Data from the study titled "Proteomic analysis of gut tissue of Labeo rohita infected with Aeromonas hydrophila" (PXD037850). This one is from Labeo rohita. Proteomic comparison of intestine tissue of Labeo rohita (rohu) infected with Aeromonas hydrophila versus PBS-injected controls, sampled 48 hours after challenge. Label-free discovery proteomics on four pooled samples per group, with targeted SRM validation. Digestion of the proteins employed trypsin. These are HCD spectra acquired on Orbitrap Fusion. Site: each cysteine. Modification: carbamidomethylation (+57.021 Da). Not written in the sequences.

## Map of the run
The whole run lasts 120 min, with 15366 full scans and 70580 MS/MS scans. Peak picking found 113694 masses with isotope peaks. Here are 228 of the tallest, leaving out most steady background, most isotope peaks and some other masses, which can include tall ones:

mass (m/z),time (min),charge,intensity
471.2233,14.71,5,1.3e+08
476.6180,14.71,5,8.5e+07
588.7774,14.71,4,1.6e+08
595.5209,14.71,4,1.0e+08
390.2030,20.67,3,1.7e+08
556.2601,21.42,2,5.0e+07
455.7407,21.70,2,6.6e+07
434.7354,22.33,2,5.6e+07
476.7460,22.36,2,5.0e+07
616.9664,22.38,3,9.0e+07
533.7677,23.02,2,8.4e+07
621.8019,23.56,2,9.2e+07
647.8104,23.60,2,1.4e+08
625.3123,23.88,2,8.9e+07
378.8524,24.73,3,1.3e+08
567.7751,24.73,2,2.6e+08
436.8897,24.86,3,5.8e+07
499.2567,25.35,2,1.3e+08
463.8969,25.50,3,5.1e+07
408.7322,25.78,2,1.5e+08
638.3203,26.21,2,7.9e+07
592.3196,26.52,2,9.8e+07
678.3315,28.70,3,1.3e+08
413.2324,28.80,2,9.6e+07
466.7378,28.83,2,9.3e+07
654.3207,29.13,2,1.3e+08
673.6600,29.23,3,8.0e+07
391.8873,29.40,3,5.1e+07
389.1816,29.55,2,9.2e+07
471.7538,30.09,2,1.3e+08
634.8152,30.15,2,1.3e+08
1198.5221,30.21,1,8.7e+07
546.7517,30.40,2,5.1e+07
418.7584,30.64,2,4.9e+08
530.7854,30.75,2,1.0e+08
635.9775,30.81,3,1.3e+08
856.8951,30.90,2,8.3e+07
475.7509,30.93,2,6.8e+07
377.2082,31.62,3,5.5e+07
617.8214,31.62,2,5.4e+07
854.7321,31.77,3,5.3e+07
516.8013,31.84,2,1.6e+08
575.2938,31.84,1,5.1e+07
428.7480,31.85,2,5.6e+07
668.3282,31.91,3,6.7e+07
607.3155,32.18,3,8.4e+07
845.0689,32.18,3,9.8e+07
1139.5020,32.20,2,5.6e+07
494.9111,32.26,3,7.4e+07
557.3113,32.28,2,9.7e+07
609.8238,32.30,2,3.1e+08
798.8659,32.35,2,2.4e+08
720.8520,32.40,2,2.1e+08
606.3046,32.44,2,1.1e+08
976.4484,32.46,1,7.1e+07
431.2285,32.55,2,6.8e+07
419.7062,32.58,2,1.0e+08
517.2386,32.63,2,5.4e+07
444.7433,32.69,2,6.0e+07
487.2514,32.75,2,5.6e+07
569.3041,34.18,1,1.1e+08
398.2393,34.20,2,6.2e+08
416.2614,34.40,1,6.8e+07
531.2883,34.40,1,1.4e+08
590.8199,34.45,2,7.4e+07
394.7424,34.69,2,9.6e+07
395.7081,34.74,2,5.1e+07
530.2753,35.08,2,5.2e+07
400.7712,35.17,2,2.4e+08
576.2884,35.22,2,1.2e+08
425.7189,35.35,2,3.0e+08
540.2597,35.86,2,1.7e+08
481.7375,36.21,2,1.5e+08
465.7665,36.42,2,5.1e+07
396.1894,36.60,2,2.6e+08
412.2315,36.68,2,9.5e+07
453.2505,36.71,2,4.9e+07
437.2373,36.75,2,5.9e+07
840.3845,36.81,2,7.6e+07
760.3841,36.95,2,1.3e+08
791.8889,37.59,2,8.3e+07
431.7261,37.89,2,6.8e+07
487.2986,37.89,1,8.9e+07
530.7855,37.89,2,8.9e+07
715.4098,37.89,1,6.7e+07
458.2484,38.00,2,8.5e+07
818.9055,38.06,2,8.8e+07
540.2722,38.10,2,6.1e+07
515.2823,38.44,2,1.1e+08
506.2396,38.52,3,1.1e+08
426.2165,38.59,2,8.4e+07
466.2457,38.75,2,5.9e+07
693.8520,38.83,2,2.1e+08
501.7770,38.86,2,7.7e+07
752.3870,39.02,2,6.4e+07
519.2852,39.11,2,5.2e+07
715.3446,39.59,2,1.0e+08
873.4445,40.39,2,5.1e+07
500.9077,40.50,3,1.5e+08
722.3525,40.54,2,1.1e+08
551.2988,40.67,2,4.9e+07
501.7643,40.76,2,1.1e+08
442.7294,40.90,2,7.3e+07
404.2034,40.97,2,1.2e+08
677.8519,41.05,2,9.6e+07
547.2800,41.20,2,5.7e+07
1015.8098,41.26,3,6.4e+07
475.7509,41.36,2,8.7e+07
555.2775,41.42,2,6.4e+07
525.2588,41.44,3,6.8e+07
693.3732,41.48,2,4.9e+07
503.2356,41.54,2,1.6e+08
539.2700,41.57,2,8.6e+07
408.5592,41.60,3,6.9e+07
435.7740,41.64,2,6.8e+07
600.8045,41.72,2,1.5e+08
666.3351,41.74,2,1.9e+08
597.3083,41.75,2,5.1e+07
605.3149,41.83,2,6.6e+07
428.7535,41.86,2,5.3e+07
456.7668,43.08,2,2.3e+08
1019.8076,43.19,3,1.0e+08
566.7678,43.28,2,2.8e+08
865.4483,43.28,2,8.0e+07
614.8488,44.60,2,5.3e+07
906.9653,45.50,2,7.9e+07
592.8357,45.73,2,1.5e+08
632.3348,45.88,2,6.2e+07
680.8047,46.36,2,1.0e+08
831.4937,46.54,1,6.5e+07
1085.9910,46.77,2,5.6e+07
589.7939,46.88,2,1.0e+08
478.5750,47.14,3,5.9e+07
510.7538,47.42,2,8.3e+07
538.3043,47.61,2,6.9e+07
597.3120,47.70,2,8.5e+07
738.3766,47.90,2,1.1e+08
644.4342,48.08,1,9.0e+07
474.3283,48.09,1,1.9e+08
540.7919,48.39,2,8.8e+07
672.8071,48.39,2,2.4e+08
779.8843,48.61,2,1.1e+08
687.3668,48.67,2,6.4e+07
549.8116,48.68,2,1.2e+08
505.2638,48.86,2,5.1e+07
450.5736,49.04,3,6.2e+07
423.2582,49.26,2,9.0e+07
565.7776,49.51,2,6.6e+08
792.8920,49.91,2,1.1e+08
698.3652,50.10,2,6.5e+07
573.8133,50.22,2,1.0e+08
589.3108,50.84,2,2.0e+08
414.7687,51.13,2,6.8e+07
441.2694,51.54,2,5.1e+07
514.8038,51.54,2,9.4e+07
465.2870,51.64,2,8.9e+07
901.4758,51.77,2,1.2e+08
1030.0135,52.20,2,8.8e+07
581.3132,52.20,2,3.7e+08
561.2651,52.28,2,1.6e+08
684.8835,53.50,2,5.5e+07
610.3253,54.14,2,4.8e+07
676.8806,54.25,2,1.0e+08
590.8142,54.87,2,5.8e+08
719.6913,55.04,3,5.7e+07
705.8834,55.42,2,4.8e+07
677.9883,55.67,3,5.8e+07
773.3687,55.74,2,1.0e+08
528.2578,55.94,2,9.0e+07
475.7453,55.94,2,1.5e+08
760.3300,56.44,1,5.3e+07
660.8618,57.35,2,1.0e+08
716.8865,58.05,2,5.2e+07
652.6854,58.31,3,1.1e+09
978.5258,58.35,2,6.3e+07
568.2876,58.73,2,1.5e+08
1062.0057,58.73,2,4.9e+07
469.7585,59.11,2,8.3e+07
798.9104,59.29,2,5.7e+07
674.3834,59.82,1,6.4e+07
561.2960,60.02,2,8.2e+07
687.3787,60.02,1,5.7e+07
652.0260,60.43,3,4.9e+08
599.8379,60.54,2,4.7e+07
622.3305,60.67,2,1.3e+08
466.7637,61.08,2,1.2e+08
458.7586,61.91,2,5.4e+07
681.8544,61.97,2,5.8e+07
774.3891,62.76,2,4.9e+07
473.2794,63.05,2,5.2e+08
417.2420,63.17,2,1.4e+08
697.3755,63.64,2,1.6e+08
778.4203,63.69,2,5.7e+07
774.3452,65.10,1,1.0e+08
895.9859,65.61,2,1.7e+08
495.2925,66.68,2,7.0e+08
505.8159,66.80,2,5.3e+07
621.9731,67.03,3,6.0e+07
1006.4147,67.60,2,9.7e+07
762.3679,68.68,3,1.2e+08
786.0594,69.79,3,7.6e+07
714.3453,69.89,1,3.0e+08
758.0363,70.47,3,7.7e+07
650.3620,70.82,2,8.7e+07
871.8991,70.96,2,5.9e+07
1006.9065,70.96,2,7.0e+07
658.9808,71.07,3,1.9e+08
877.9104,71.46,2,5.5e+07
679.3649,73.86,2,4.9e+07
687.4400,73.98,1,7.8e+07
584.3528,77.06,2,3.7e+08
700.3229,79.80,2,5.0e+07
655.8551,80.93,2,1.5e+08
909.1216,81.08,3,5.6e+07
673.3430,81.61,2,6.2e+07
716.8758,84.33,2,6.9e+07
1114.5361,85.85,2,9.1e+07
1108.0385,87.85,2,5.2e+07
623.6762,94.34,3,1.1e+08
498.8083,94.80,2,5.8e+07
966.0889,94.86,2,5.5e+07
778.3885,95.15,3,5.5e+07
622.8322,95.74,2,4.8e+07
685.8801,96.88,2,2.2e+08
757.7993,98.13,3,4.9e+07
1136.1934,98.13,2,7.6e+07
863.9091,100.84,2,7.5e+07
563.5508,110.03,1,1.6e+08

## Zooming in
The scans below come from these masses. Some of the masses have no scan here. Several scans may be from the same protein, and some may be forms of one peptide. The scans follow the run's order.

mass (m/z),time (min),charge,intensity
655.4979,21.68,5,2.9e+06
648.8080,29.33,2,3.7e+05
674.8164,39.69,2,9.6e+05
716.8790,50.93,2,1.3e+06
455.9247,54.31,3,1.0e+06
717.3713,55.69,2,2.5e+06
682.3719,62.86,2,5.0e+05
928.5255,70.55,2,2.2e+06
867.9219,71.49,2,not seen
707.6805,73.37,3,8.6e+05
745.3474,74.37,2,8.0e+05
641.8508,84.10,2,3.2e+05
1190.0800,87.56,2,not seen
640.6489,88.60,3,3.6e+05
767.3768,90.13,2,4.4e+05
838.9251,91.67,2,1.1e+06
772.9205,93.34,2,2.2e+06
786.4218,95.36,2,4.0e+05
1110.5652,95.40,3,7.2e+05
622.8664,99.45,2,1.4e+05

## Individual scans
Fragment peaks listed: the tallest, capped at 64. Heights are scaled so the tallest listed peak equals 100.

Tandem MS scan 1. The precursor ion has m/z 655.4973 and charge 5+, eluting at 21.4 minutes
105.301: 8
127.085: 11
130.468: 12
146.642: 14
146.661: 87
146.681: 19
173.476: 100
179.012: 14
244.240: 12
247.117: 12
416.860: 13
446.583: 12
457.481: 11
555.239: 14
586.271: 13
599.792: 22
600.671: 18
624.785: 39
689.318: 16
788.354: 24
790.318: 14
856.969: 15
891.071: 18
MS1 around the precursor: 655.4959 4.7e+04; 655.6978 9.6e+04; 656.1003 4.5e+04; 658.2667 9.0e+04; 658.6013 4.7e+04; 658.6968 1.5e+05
Rank 1: no peptide assigned

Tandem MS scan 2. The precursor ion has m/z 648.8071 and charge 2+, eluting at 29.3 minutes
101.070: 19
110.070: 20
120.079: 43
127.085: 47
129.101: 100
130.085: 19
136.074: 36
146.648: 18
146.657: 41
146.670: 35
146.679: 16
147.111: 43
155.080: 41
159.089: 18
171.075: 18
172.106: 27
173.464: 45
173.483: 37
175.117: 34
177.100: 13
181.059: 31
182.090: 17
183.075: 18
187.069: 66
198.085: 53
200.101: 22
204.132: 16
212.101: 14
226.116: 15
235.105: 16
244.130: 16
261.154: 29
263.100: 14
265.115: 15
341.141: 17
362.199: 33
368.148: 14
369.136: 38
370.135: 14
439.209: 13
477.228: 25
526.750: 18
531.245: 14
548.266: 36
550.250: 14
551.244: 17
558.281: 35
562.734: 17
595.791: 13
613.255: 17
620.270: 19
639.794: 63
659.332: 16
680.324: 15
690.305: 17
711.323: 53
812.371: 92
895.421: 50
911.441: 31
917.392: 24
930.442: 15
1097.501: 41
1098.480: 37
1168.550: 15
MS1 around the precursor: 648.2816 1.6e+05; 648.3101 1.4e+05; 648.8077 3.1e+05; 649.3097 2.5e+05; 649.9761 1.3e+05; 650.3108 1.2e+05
Rank 1: QAGEVTYADTNK
Certainty: 99%
Not ruled out: -
Source protein: Transmembrane protein 200A-like (ROHU_015292, A0A498NPL1)
Ions assigned: 147.111 y1 +K; 261.154 y2 +N; 362.199 y3 +T; 477.228 y4 +D; 548.266 y5 +A; 711.323 y6 +Y; 812.371 y7 +T; 911.441 y8 +V; 1097.501 y10 +GE; 1168.550 y11 +A; 200.101 b2 +QA; 129.101 y1-H2O; 130.085 y1-NH3; 244.130 y2-NH3; 182.090 b2-H2O; 183.075 b2-NH3; 368.148 b4-H2O; 369.136 b4-NH3; 917.392 b9-H2O; 101.070 a1; 172.106 a2; 639.794 precursor-H2O^2; 136.074 imm Y

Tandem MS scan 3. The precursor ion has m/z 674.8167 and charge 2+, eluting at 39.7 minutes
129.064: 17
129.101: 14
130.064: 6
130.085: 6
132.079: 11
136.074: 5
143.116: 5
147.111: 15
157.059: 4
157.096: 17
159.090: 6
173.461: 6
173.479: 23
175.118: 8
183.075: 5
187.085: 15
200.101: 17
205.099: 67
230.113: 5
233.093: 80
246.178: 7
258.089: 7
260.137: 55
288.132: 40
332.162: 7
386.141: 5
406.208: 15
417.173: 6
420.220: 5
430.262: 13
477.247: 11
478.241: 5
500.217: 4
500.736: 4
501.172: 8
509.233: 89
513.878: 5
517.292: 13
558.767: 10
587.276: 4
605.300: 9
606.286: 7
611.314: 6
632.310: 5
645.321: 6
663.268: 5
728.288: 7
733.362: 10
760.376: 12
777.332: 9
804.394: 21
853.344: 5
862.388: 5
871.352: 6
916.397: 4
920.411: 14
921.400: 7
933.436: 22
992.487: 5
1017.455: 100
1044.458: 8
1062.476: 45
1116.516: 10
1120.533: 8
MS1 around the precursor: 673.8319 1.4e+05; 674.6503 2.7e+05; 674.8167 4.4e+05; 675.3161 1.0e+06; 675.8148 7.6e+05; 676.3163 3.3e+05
Rank 1: TMVPCQDSPSVK
Certainty: 99%
Not ruled out: -
Source protein: Leukotriene A(4) hydrolase (ROHU_020063, A0A498N9T1)
Ions assigned: 147.111 y1 +K; 246.178 y2 +V; 430.262 y4 +PS; 517.292 y5 +S; 760.376 y7 +QD; 920.411 y8 +C; 1017.455 y9 +P; 509.233 y9^2; 1116.516 y10 +V; 558.767 y10^2; 233.093 b2 +TM; 332.162 b3 +V; 129.101 y1-H2O; 130.085 y1-NH3; 205.099 a2; 258.089 internal-PC; 501.172 internal-PCQD
Probably mixed in: TWEEAQQACVK (2+, m/z 675.32): 288.132 b2; 406.208 y3; 417.173 b3; 477.247 y4; 605.300 y5; 733.362 y6; 804.394 y7; 933.436 y8; 1062.476 y9

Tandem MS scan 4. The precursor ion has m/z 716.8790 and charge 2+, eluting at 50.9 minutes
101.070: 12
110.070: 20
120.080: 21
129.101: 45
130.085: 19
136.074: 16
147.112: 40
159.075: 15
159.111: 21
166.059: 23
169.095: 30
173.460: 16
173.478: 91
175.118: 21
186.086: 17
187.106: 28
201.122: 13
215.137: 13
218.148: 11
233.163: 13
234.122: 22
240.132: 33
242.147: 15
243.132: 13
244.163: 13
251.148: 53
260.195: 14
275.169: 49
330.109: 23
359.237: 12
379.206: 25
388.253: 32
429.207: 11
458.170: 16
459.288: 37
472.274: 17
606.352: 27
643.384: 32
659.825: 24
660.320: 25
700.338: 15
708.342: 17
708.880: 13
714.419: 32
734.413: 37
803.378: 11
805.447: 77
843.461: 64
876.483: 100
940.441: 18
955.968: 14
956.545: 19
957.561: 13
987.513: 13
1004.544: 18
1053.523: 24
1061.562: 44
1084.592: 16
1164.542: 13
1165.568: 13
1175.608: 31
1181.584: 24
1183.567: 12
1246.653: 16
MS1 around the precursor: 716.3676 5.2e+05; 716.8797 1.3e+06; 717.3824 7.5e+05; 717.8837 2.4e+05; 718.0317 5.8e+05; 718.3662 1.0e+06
Rank 1: VSANGQAAQFALGAK
Certainty: 99%
Not ruled out: -
Source protein: Leukotriene A(4) hydrolase (ROHU_020063, A0A498N9T1)
Ions assigned: 147.112 y1 +K; 218.148 y2 +A; 275.169 y3 +G; 388.253 y4 +L; 459.288 y5 +A; 606.352 y6 +F; 734.413 y7 +Q; 805.447 y8 +A; 876.483 y9 +A; 1004.544 y10 +Q; 1061.562 y11 +G; 1175.608 y12 +N; 1246.653 y13 +A; 187.106 b2 +VS; 429.207 b5 +ANG; 129.101 y1-H2O; 130.085 y1-NH3; 201.122 y2-NH3; 987.513 y10-NH3; 169.095 b2-H2O; 240.132 b3-H2O; 159.111 a2; 159.075 internal-SA; 186.086 internal-AN; 242.147 internal-ALG; 101.070 imm Q; 120.080 imm F

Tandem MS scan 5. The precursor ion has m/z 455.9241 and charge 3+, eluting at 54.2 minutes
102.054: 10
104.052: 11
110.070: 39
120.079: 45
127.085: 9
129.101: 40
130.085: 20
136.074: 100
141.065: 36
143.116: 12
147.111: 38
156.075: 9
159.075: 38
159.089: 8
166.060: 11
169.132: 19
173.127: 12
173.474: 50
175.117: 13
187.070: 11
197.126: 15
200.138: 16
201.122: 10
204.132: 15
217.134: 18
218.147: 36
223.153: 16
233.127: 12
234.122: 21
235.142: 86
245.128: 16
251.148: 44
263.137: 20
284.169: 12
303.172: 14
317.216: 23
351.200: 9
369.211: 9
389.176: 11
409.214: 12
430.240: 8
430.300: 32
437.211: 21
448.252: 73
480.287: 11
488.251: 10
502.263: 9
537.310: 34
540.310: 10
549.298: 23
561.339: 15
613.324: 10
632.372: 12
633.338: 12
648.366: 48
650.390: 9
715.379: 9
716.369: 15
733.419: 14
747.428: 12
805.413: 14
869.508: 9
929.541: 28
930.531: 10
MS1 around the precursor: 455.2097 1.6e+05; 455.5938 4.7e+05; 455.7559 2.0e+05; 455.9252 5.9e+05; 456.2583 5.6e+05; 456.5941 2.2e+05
Rank 1: GELHPVTAMLVAK
Certainty: 99%
Not ruled out: -
Source protein: Leukotriene A(4) hydrolase (ROHU_020063, A0A498N9T1)
Ions assigned: 147.111 y1 +K; 218.147 y2 +A; 317.216 y3 +V; 430.300 y4 +L; 561.339 y5 +M; 632.372 y6 +A; 733.419 y7 +T; 929.541 y9 +PV; 187.070 b2 +GE; 437.211 b4 +LH; 633.338 b6 +PV; 805.413 b8 +TA; 129.101 y1-H2O; 130.085 y1-NH3; 200.138 y2-H2O; 201.122 y2-NH3; 716.369 b7-H2O; 159.075 a2; 409.214 a4; 369.211 internal-PVTA; 102.054 imm E; 104.052 imm M; 110.070 imm H

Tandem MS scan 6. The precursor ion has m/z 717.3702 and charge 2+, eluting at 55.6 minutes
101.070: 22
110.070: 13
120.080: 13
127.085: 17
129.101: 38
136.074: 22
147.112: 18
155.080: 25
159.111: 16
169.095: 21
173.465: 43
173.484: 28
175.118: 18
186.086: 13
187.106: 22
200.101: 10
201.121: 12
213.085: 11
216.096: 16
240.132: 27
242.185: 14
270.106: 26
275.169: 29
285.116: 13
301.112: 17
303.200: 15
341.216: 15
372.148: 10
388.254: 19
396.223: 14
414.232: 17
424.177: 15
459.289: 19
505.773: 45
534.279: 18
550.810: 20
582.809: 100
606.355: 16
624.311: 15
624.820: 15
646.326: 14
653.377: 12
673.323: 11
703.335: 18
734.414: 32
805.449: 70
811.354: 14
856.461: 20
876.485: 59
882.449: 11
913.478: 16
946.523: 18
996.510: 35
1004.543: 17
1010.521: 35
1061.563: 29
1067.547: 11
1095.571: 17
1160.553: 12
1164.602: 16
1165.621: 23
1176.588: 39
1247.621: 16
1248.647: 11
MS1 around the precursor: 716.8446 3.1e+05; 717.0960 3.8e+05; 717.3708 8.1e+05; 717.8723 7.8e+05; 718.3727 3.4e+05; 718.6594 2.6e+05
Against scan 4, the neutral mass is about 0.98 Da heavier. The peaks in common include that scan's y4, y5, y6, y7, y8, y9, y10 and y11. Moved by the same mass: that scan's y12 to 1176.588, y13 to 1247.621.
Rank 1: VSAN[+0.9840]GQAAQFALGAK
Certainty: 99%
Not ruled out: -
Source protein: Leukotriene A(4) hydrolase (ROHU_020063, A0A498N9T1)
Ions assigned: 147.112 y1 +K; 275.169 y3 +GA; 388.254 y4 +L; 459.289 y5 +A; 606.355 y6 +F; 734.414 y7 +Q; 805.449 y8 +A; 876.485 y9 +A; 1004.543 y10 +Q; 1061.563 y11 +G; 1176.588 y12 +N[+0.9840]; 1247.621 y13 +A; 624.311 y13^2; 187.106 b2 +VS; 129.101 y1-H2O; 201.121 y2-NH3; 169.095 b2-H2O; 240.132 b3-H2O; 811.354 b9-NH3; 159.111 a2; 301.112 internal-N[+0.9840]GQ; 372.148 internal-AN[+0.9840]GQ; 101.070 imm Q; 120.080 imm F

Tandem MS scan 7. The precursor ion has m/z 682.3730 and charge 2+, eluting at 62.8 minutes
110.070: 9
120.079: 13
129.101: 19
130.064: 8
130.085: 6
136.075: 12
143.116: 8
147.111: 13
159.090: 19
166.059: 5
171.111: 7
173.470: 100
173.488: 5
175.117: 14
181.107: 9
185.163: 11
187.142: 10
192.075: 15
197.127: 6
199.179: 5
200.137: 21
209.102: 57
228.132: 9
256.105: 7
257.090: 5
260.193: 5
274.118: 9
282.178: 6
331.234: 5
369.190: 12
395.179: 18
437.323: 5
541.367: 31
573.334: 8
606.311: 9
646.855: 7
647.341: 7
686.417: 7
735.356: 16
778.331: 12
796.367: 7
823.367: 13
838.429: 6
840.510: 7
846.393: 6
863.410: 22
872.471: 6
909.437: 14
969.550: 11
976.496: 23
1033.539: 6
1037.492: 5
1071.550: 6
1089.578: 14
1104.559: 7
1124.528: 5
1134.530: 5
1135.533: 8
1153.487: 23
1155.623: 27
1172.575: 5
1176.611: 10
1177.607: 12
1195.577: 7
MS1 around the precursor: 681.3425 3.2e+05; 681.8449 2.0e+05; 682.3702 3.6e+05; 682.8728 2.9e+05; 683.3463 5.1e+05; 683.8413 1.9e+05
Rank 1: AHWEEAVPLALK
Certainty: 99%
Not ruled out: -
Source protein: Leukotriene A(4) hydrolase (ROHU_020063, A0A498N9T1)
Ions assigned: 147.111 y1 +K; 260.193 y2 +L; 331.234 y3 +A; 541.367 y5 +PL; 840.510 y8 +EAV; 969.550 y9 +E; 1155.623 y10 +W; 646.855 y11^2 +H; 209.102 b2 +AH; 395.179 b3 +W; 823.367 b7; 129.101 y1-H2O; 130.085 y1-NH3; 181.107 a2; 282.178 internal-PLA; 110.070 imm H; 159.090 imm W
Probably mixed in: WSLLQEQTTTR (2+, m/z 681.85): 175.117 y1; 274.118 b2; 606.311 y5; 735.356 y6; 863.410 y7; 976.496 y8; 1089.578 y9; 1176.611 y10

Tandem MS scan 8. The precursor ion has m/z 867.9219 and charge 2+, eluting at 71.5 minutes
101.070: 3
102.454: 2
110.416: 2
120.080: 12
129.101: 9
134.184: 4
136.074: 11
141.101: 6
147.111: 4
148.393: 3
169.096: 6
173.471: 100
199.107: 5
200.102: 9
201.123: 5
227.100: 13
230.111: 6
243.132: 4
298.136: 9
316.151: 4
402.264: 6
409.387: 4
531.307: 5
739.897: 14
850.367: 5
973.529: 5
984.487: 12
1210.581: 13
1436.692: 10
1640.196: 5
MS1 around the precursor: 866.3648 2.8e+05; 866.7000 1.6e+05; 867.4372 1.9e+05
Rank 1: not identified

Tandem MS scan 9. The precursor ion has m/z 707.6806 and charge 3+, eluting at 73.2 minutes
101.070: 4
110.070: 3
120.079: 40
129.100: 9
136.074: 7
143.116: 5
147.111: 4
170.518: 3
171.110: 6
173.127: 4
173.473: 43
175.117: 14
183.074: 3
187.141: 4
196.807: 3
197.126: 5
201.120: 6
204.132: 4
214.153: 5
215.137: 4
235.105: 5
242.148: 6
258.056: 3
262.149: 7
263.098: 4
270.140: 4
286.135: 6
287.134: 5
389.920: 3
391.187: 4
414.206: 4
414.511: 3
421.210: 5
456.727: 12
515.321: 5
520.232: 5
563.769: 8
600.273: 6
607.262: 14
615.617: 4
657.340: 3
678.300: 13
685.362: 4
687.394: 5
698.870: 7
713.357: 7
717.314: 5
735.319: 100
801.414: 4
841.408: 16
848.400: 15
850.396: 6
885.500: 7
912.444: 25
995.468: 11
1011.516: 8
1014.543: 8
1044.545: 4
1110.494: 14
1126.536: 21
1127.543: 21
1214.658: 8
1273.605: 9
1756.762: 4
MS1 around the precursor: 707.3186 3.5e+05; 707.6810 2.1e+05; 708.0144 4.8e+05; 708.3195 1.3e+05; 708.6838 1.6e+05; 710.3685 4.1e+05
Rank 1: LYHADLQAVDFIGASEESR
Certainty: 99%
Not ruled out: -
Source protein: Leukocyte elastase inhibitor (ROHU_020623, A0A498NC80)
Ions assigned: 175.117 y1 +R; 262.149 y2 +S; 391.187 y3 +E; 520.232 y4 +E; 607.262 y5 +S; 678.300 y6 +A; 735.319 y7 +G; 848.400 y8 +I; 995.468 y9 +F; 1110.494 y10 +D; 414.206 b3 +LYH; 600.273 b5 +AD; 713.357 b6 +L; 841.408 b7 +Q; 421.210 b7^2; 912.444 b8 +A; 456.727 b8^2; 1011.516 b9 +V; 1126.536 b10 +D; 563.769 b10^2; 1273.605 b11 +F; 717.314 y7-H2O; 685.362 a6; 143.116 internal-AV-CO; 171.110 internal-AV; 214.153 internal-LQ-CO; 235.105 internal-DF-CO; 242.148 internal-LQ; 263.098 internal-DF; 286.135 internal-AVD; 101.070 imm Q; 110.070 imm H; 120.079 imm F; 136.074 imm Y; 1127.543 b10 isotope

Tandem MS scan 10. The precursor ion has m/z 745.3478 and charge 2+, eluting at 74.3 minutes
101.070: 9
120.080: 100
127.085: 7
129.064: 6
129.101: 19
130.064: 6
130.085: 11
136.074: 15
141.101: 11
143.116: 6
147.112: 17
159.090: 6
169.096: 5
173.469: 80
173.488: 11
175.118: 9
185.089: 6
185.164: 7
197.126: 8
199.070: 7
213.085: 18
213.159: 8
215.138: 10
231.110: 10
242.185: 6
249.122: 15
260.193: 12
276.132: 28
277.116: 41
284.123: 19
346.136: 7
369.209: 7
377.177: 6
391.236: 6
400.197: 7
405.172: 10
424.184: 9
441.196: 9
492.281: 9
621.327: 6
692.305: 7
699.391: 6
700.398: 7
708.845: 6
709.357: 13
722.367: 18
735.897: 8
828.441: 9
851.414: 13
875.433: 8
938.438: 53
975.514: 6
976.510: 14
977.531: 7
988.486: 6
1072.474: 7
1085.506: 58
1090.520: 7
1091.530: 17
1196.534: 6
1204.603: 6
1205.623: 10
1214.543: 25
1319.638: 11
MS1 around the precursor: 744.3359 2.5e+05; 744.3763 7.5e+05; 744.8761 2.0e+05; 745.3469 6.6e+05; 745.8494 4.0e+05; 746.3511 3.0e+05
Rank 1: GAFEFSETETMLK
Certainty: 99%
Not ruled out: -
Source protein: Leukotriene A(4) hydrolase (ROHU_020063, A0A498N9T1)
Ions assigned: 147.112 y1 +K; 260.193 y2 +L; 391.236 y3 +M; 492.281 y4 +T; 621.327 y5 +E; 722.367 y6 +T; 851.414 y7 +E; 938.438 y8 +S; 1085.506 y9 +F; 1214.543 y10 +E; 129.064 b2 +GA; 276.132 b3 +F; 405.172 b4 +E; 129.101 y1-H2O; 130.085 y1-NH3; 242.185 y2-H2O; 1196.534 y10-H2O; 101.070 a2; 377.177 a4; 249.122 internal-FE-CO; 277.116 internal-FE; 424.184 internal-FEF; 120.080 imm F

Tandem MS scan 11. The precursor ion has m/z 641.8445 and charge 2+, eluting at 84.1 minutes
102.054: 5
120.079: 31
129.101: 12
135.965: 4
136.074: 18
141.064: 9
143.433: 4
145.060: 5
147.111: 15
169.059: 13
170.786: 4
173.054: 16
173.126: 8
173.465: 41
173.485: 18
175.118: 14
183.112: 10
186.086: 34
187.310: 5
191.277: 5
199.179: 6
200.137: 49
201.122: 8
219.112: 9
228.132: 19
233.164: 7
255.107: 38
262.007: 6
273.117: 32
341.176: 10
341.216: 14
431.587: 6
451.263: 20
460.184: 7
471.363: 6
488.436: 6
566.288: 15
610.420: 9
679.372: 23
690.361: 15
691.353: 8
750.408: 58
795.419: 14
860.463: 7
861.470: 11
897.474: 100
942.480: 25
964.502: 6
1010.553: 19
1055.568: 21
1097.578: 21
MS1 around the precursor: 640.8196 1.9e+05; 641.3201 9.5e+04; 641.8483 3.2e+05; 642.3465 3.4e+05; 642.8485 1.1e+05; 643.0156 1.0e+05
Rank 1: ANSLFALDLYR
Certainty: 99%
Not ruled out: -
Source protein: Leukocyte elastase inhibitor (ROHU_020623, A0A498NC80)
Ions assigned: 175.118 y1 +R; 451.263 y3 +LY; 566.288 y4 +D; 679.372 y5 +L; 750.408 y6 +A; 897.474 y7 +F; 1010.553 y8 +L; 186.086 b2 +AN; 273.117 b3 +S; 169.059 b2-NH3; 255.107 b3-H2O; 173.126 internal-SL-CO; 183.112 internal-SL-H2O; 201.122 internal-SL; 219.112 internal-FA; 120.079 imm F; 136.074 imm Y

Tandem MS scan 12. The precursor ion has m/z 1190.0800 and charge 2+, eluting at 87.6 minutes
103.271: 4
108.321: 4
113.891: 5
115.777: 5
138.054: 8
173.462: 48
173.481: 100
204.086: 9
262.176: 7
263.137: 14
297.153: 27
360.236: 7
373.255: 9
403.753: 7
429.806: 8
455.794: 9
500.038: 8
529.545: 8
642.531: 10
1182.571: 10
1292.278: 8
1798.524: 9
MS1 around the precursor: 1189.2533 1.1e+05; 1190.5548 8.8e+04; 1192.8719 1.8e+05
Rank 1: not identified

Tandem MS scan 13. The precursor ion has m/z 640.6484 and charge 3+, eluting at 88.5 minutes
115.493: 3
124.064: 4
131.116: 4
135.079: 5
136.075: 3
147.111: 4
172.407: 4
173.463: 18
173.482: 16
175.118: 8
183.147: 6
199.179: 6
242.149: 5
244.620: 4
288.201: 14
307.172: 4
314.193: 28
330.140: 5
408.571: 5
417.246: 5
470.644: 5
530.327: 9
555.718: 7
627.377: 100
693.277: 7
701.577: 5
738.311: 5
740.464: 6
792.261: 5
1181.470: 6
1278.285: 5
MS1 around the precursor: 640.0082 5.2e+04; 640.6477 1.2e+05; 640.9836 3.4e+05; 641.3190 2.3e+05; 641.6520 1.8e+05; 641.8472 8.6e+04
Rank 1: no reliable match

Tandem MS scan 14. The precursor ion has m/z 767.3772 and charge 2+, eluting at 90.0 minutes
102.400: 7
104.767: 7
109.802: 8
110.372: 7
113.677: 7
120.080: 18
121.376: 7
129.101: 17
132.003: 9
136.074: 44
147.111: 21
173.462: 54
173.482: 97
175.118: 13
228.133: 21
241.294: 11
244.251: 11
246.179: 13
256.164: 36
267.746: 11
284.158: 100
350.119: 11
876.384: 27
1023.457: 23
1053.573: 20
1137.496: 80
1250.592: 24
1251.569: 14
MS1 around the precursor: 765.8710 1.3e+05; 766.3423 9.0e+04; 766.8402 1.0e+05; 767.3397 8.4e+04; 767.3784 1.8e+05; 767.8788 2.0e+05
Rank 1: [+42.0106]-AGLINFEDEQEVK
Certainty: 99%
Not ruled out: -
Source protein: Cytochrome c oxidase assembly factor 7 (ROHU_007695, A0A498MND7)
Ions assigned: 147.111 y1 +K; 246.179 y2 +V; 876.384 y7; 1023.457 y8 +F; 1137.496 y9 +N; 1250.592 y10 +I; 284.158 b3 +[+42.0106]-AGL; 129.101 y1-H2O; 256.164 a3; 228.133 internal-IN; 120.080 imm F

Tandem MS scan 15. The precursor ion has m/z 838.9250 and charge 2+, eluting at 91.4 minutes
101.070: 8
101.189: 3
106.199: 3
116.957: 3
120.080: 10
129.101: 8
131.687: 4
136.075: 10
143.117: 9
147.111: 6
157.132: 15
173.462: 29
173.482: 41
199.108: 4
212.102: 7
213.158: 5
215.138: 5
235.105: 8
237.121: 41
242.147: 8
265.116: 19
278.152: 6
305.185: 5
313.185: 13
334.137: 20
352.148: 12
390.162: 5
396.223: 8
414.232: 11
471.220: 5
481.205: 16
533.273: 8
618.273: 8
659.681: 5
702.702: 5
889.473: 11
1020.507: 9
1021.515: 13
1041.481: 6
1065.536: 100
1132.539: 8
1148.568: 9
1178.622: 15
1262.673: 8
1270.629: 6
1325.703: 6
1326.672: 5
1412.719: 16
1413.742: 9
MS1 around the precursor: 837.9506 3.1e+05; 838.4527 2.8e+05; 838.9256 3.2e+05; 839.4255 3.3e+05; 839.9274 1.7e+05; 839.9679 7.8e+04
Rank 1: TYSFLPEYLDSTLK
Certainty: 90%
Not ruled out: -
Source protein: Leukocyte elastase inhibitor (ROHU_020623, A0A498NC80)
Ions assigned: 147.111 y1 +K; 1065.536 y9; 533.273 y9^2; 1178.622 y10 +L; 1412.719 y12 +SF; 265.116 b2 +TY; 352.148 b3 +S; 129.101 y1-H2O; 334.137 b3-H2O; 481.205 b4-H2O; 237.121 a2; 215.138 internal-TL; 235.105 internal-SF; 390.162 internal-PEY; 618.273 internal-PEYLD; 120.080 imm F; 136.075 imm Y

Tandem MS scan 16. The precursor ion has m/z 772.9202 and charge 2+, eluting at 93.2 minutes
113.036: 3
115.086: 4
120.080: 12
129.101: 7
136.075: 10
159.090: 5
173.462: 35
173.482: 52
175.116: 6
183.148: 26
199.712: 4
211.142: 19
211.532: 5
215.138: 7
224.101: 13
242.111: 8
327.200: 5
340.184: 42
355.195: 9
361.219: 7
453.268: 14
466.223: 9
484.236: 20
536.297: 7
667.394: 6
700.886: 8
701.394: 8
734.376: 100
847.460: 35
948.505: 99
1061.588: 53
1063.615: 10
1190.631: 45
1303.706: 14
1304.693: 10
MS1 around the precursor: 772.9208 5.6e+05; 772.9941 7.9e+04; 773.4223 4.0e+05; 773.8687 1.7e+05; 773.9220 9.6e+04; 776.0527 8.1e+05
Rank 1: GSPLEITLPFEVSR
Certainty: 99%
Not ruled out: -
Source protein: Leukotriene A(4) hydrolase (ROHU_020063, A0A498N9T1)
Ions assigned: 175.116 y1 +R; 361.219 y3 +VS; 734.376 y6 +PFE; 847.460 y7 +L; 948.505 y8 +T; 1061.588 y9 +I; 1190.631 y10 +E; 1303.706 y11 +L; 700.886 y12^2 +P; 242.111 b3 +GSP; 355.195 b4 +L; 484.236 b5 +E; 224.101 b3-H2O; 466.223 b5-H2O; 327.200 a4; 183.148 internal-PL-CO; 211.142 internal-PL; 215.138 internal-IT; 340.184 internal-PLE; 453.268 internal-PLEI; 667.394 internal-PLEITL; 120.080 imm F

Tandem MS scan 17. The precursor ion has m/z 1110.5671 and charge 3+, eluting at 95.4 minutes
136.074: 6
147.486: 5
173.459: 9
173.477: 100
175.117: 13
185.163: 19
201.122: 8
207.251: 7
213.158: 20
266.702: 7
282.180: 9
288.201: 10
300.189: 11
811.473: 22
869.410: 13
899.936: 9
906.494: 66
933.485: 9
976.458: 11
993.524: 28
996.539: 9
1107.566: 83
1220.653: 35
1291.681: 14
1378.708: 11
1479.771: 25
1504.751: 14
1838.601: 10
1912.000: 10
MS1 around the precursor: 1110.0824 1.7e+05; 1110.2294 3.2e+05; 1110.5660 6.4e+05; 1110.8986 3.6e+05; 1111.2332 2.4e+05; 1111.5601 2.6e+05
Rank 1: VLSFSSVSDVHSQFESLTSAINSPSASYILR as its M+1 isotope
Certainty: 90%
Not ruled out: -
Source protein: Leukocyte elastase inhibitor (ROHU_020623, A0A498NC80)
Ions assigned: 175.117 y1 +R; 288.201 y2 +L; 906.494 y8; 993.524 y9 +S; 1107.566 y10 +N; 1220.653 y11 +I; 1291.681 y12 +A; 1378.708 y13 +S; 1479.771 y14 +T; 213.158 b2 +VL; 300.189 b3 +S; 282.180 b3-H2O; 185.163 a2; 201.122 internal-LS; 136.074 imm Y

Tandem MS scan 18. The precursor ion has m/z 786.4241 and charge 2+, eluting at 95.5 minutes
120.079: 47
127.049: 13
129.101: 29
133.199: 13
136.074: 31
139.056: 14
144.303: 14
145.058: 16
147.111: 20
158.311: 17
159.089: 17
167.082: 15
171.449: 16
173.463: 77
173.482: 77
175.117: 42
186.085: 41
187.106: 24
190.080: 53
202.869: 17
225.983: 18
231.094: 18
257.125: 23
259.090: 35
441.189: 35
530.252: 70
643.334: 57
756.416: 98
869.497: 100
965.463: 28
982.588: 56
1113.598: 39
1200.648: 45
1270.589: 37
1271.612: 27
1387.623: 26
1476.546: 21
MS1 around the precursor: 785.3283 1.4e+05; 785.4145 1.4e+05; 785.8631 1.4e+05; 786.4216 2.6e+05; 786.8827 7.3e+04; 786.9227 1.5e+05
Rank 1: EELSMLILLPEER
Certainty: 99%
Not ruled out: -
Source protein: Leukocyte elastase inhibitor (ROHU_020623, A0A498NC80)
Ions assigned: 175.117 y1 +R; 530.252 y4 +PEE; 643.334 y5 +L; 756.416 y6 +L; 869.497 y7 +I; 982.588 y8 +L; 1200.648 y10 +SM; 259.090 b2 +EE; 441.189 b4-H2O; 231.094 a2

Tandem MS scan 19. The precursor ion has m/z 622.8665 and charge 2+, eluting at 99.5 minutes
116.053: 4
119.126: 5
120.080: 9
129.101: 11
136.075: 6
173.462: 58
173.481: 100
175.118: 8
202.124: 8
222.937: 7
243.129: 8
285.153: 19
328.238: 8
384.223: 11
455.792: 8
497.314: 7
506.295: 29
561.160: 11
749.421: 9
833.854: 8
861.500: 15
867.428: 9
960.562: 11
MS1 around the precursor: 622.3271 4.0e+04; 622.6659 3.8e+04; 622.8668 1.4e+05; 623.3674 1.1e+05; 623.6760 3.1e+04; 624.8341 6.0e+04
Rank 1: [+43.0058]-LQVLELPYVK
Certainty: 40%
Not ruled out: -
Source protein: Leukocyte elastase inhibitor (ROHU_020623, A0A498NC80), if the peptide is right
Ions assigned: 506.295 y4; 861.500 y7 +LEL; 960.562 y8 +V; 285.153 b2 +[+43.0058]-LQ; 384.223 b3 +V; 497.314 b4 +L; 129.101 a1; 136.075 imm Y

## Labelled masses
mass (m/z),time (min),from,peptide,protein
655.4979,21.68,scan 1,unassigned,-
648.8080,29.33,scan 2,QAGEVTYADTNK,Transmembrane protein 200A-like (A0A498NPL1)
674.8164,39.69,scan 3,TMVPCQDSPSVK,Leukotriene A(4) hydrolase (A0A498N9T1)
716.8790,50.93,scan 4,VSANGQAAQFALGAK,Leukotriene A(4) hydrolase (A0A498N9T1)
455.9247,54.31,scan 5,GELHPVTAMLVAK,Leukotriene A(4) hydrolase (A0A498N9T1)
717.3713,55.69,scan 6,VSAN[+0.9840]GQAAQFALGAK,Leukotriene A(4) hydrolase (A0A498N9T1)
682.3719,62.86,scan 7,AHWEEAVPLALK,Leukotriene A(4) hydrolase (A0A498N9T1)
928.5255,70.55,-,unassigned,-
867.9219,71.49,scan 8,unassigned,-
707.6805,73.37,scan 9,LYHADLQAVDFIGASEESR,Leukocyte elastase inhibitor (A0A498NC80)
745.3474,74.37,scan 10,GAFEFSETETMLK,Leukotriene A(4) hydrolase (A0A498N9T1)
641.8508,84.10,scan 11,ANSLFALDLYR,Leukocyte elastase inhibitor (A0A498NC80)
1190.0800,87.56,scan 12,unassigned,-
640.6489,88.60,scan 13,unassigned,-
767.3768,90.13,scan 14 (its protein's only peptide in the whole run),[+42.0106]-AGLINFEDEQEVK,Cytochrome c oxidase assembly factor 7 (A0A498MND7) (rests on one peptide)
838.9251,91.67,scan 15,TYSFLPEYLDSTLK,Leukocyte elastase inhibitor (A0A498NC80)
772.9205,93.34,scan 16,GSPLEITLPFEVSR,Leukotriene A(4) hydrolase (A0A498N9T1)
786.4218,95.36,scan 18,EELSMLILLPEER,Leukocyte elastase inhibitor (A0A498NC80)
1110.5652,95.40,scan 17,VLSFSSVSDVHSQFESLTSAINSPSASYILR as its M+1 isotope,Leukocyte elastase inhibitor (A0A498NC80)
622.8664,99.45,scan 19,[+43.0058]-LQVLELPYVK (only a guess),"Leukocyte elastase inhibitor (A0A498NC80), if the peptide is right"

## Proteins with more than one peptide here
- Scans 3, 4, 5, 6, 7, 10 and 16: 6 peptides of Leukotriene A(4) hydrolase (ROHU_020063, A0A498N9T1). These scans cover residues 64-78, 83-96, 142-153, 230-242, 545-556 and 593-605 of its 611 residues.
- Scans 9, 11, 15, 17 and 18: 5 peptides of Leukocyte elastase inhibitor (ROHU_020623, A0A498NC80). These scans cover residues 7-17, 57-87, 97-129 and 224-236 of its 717 residues. Scan 19 may belong here too.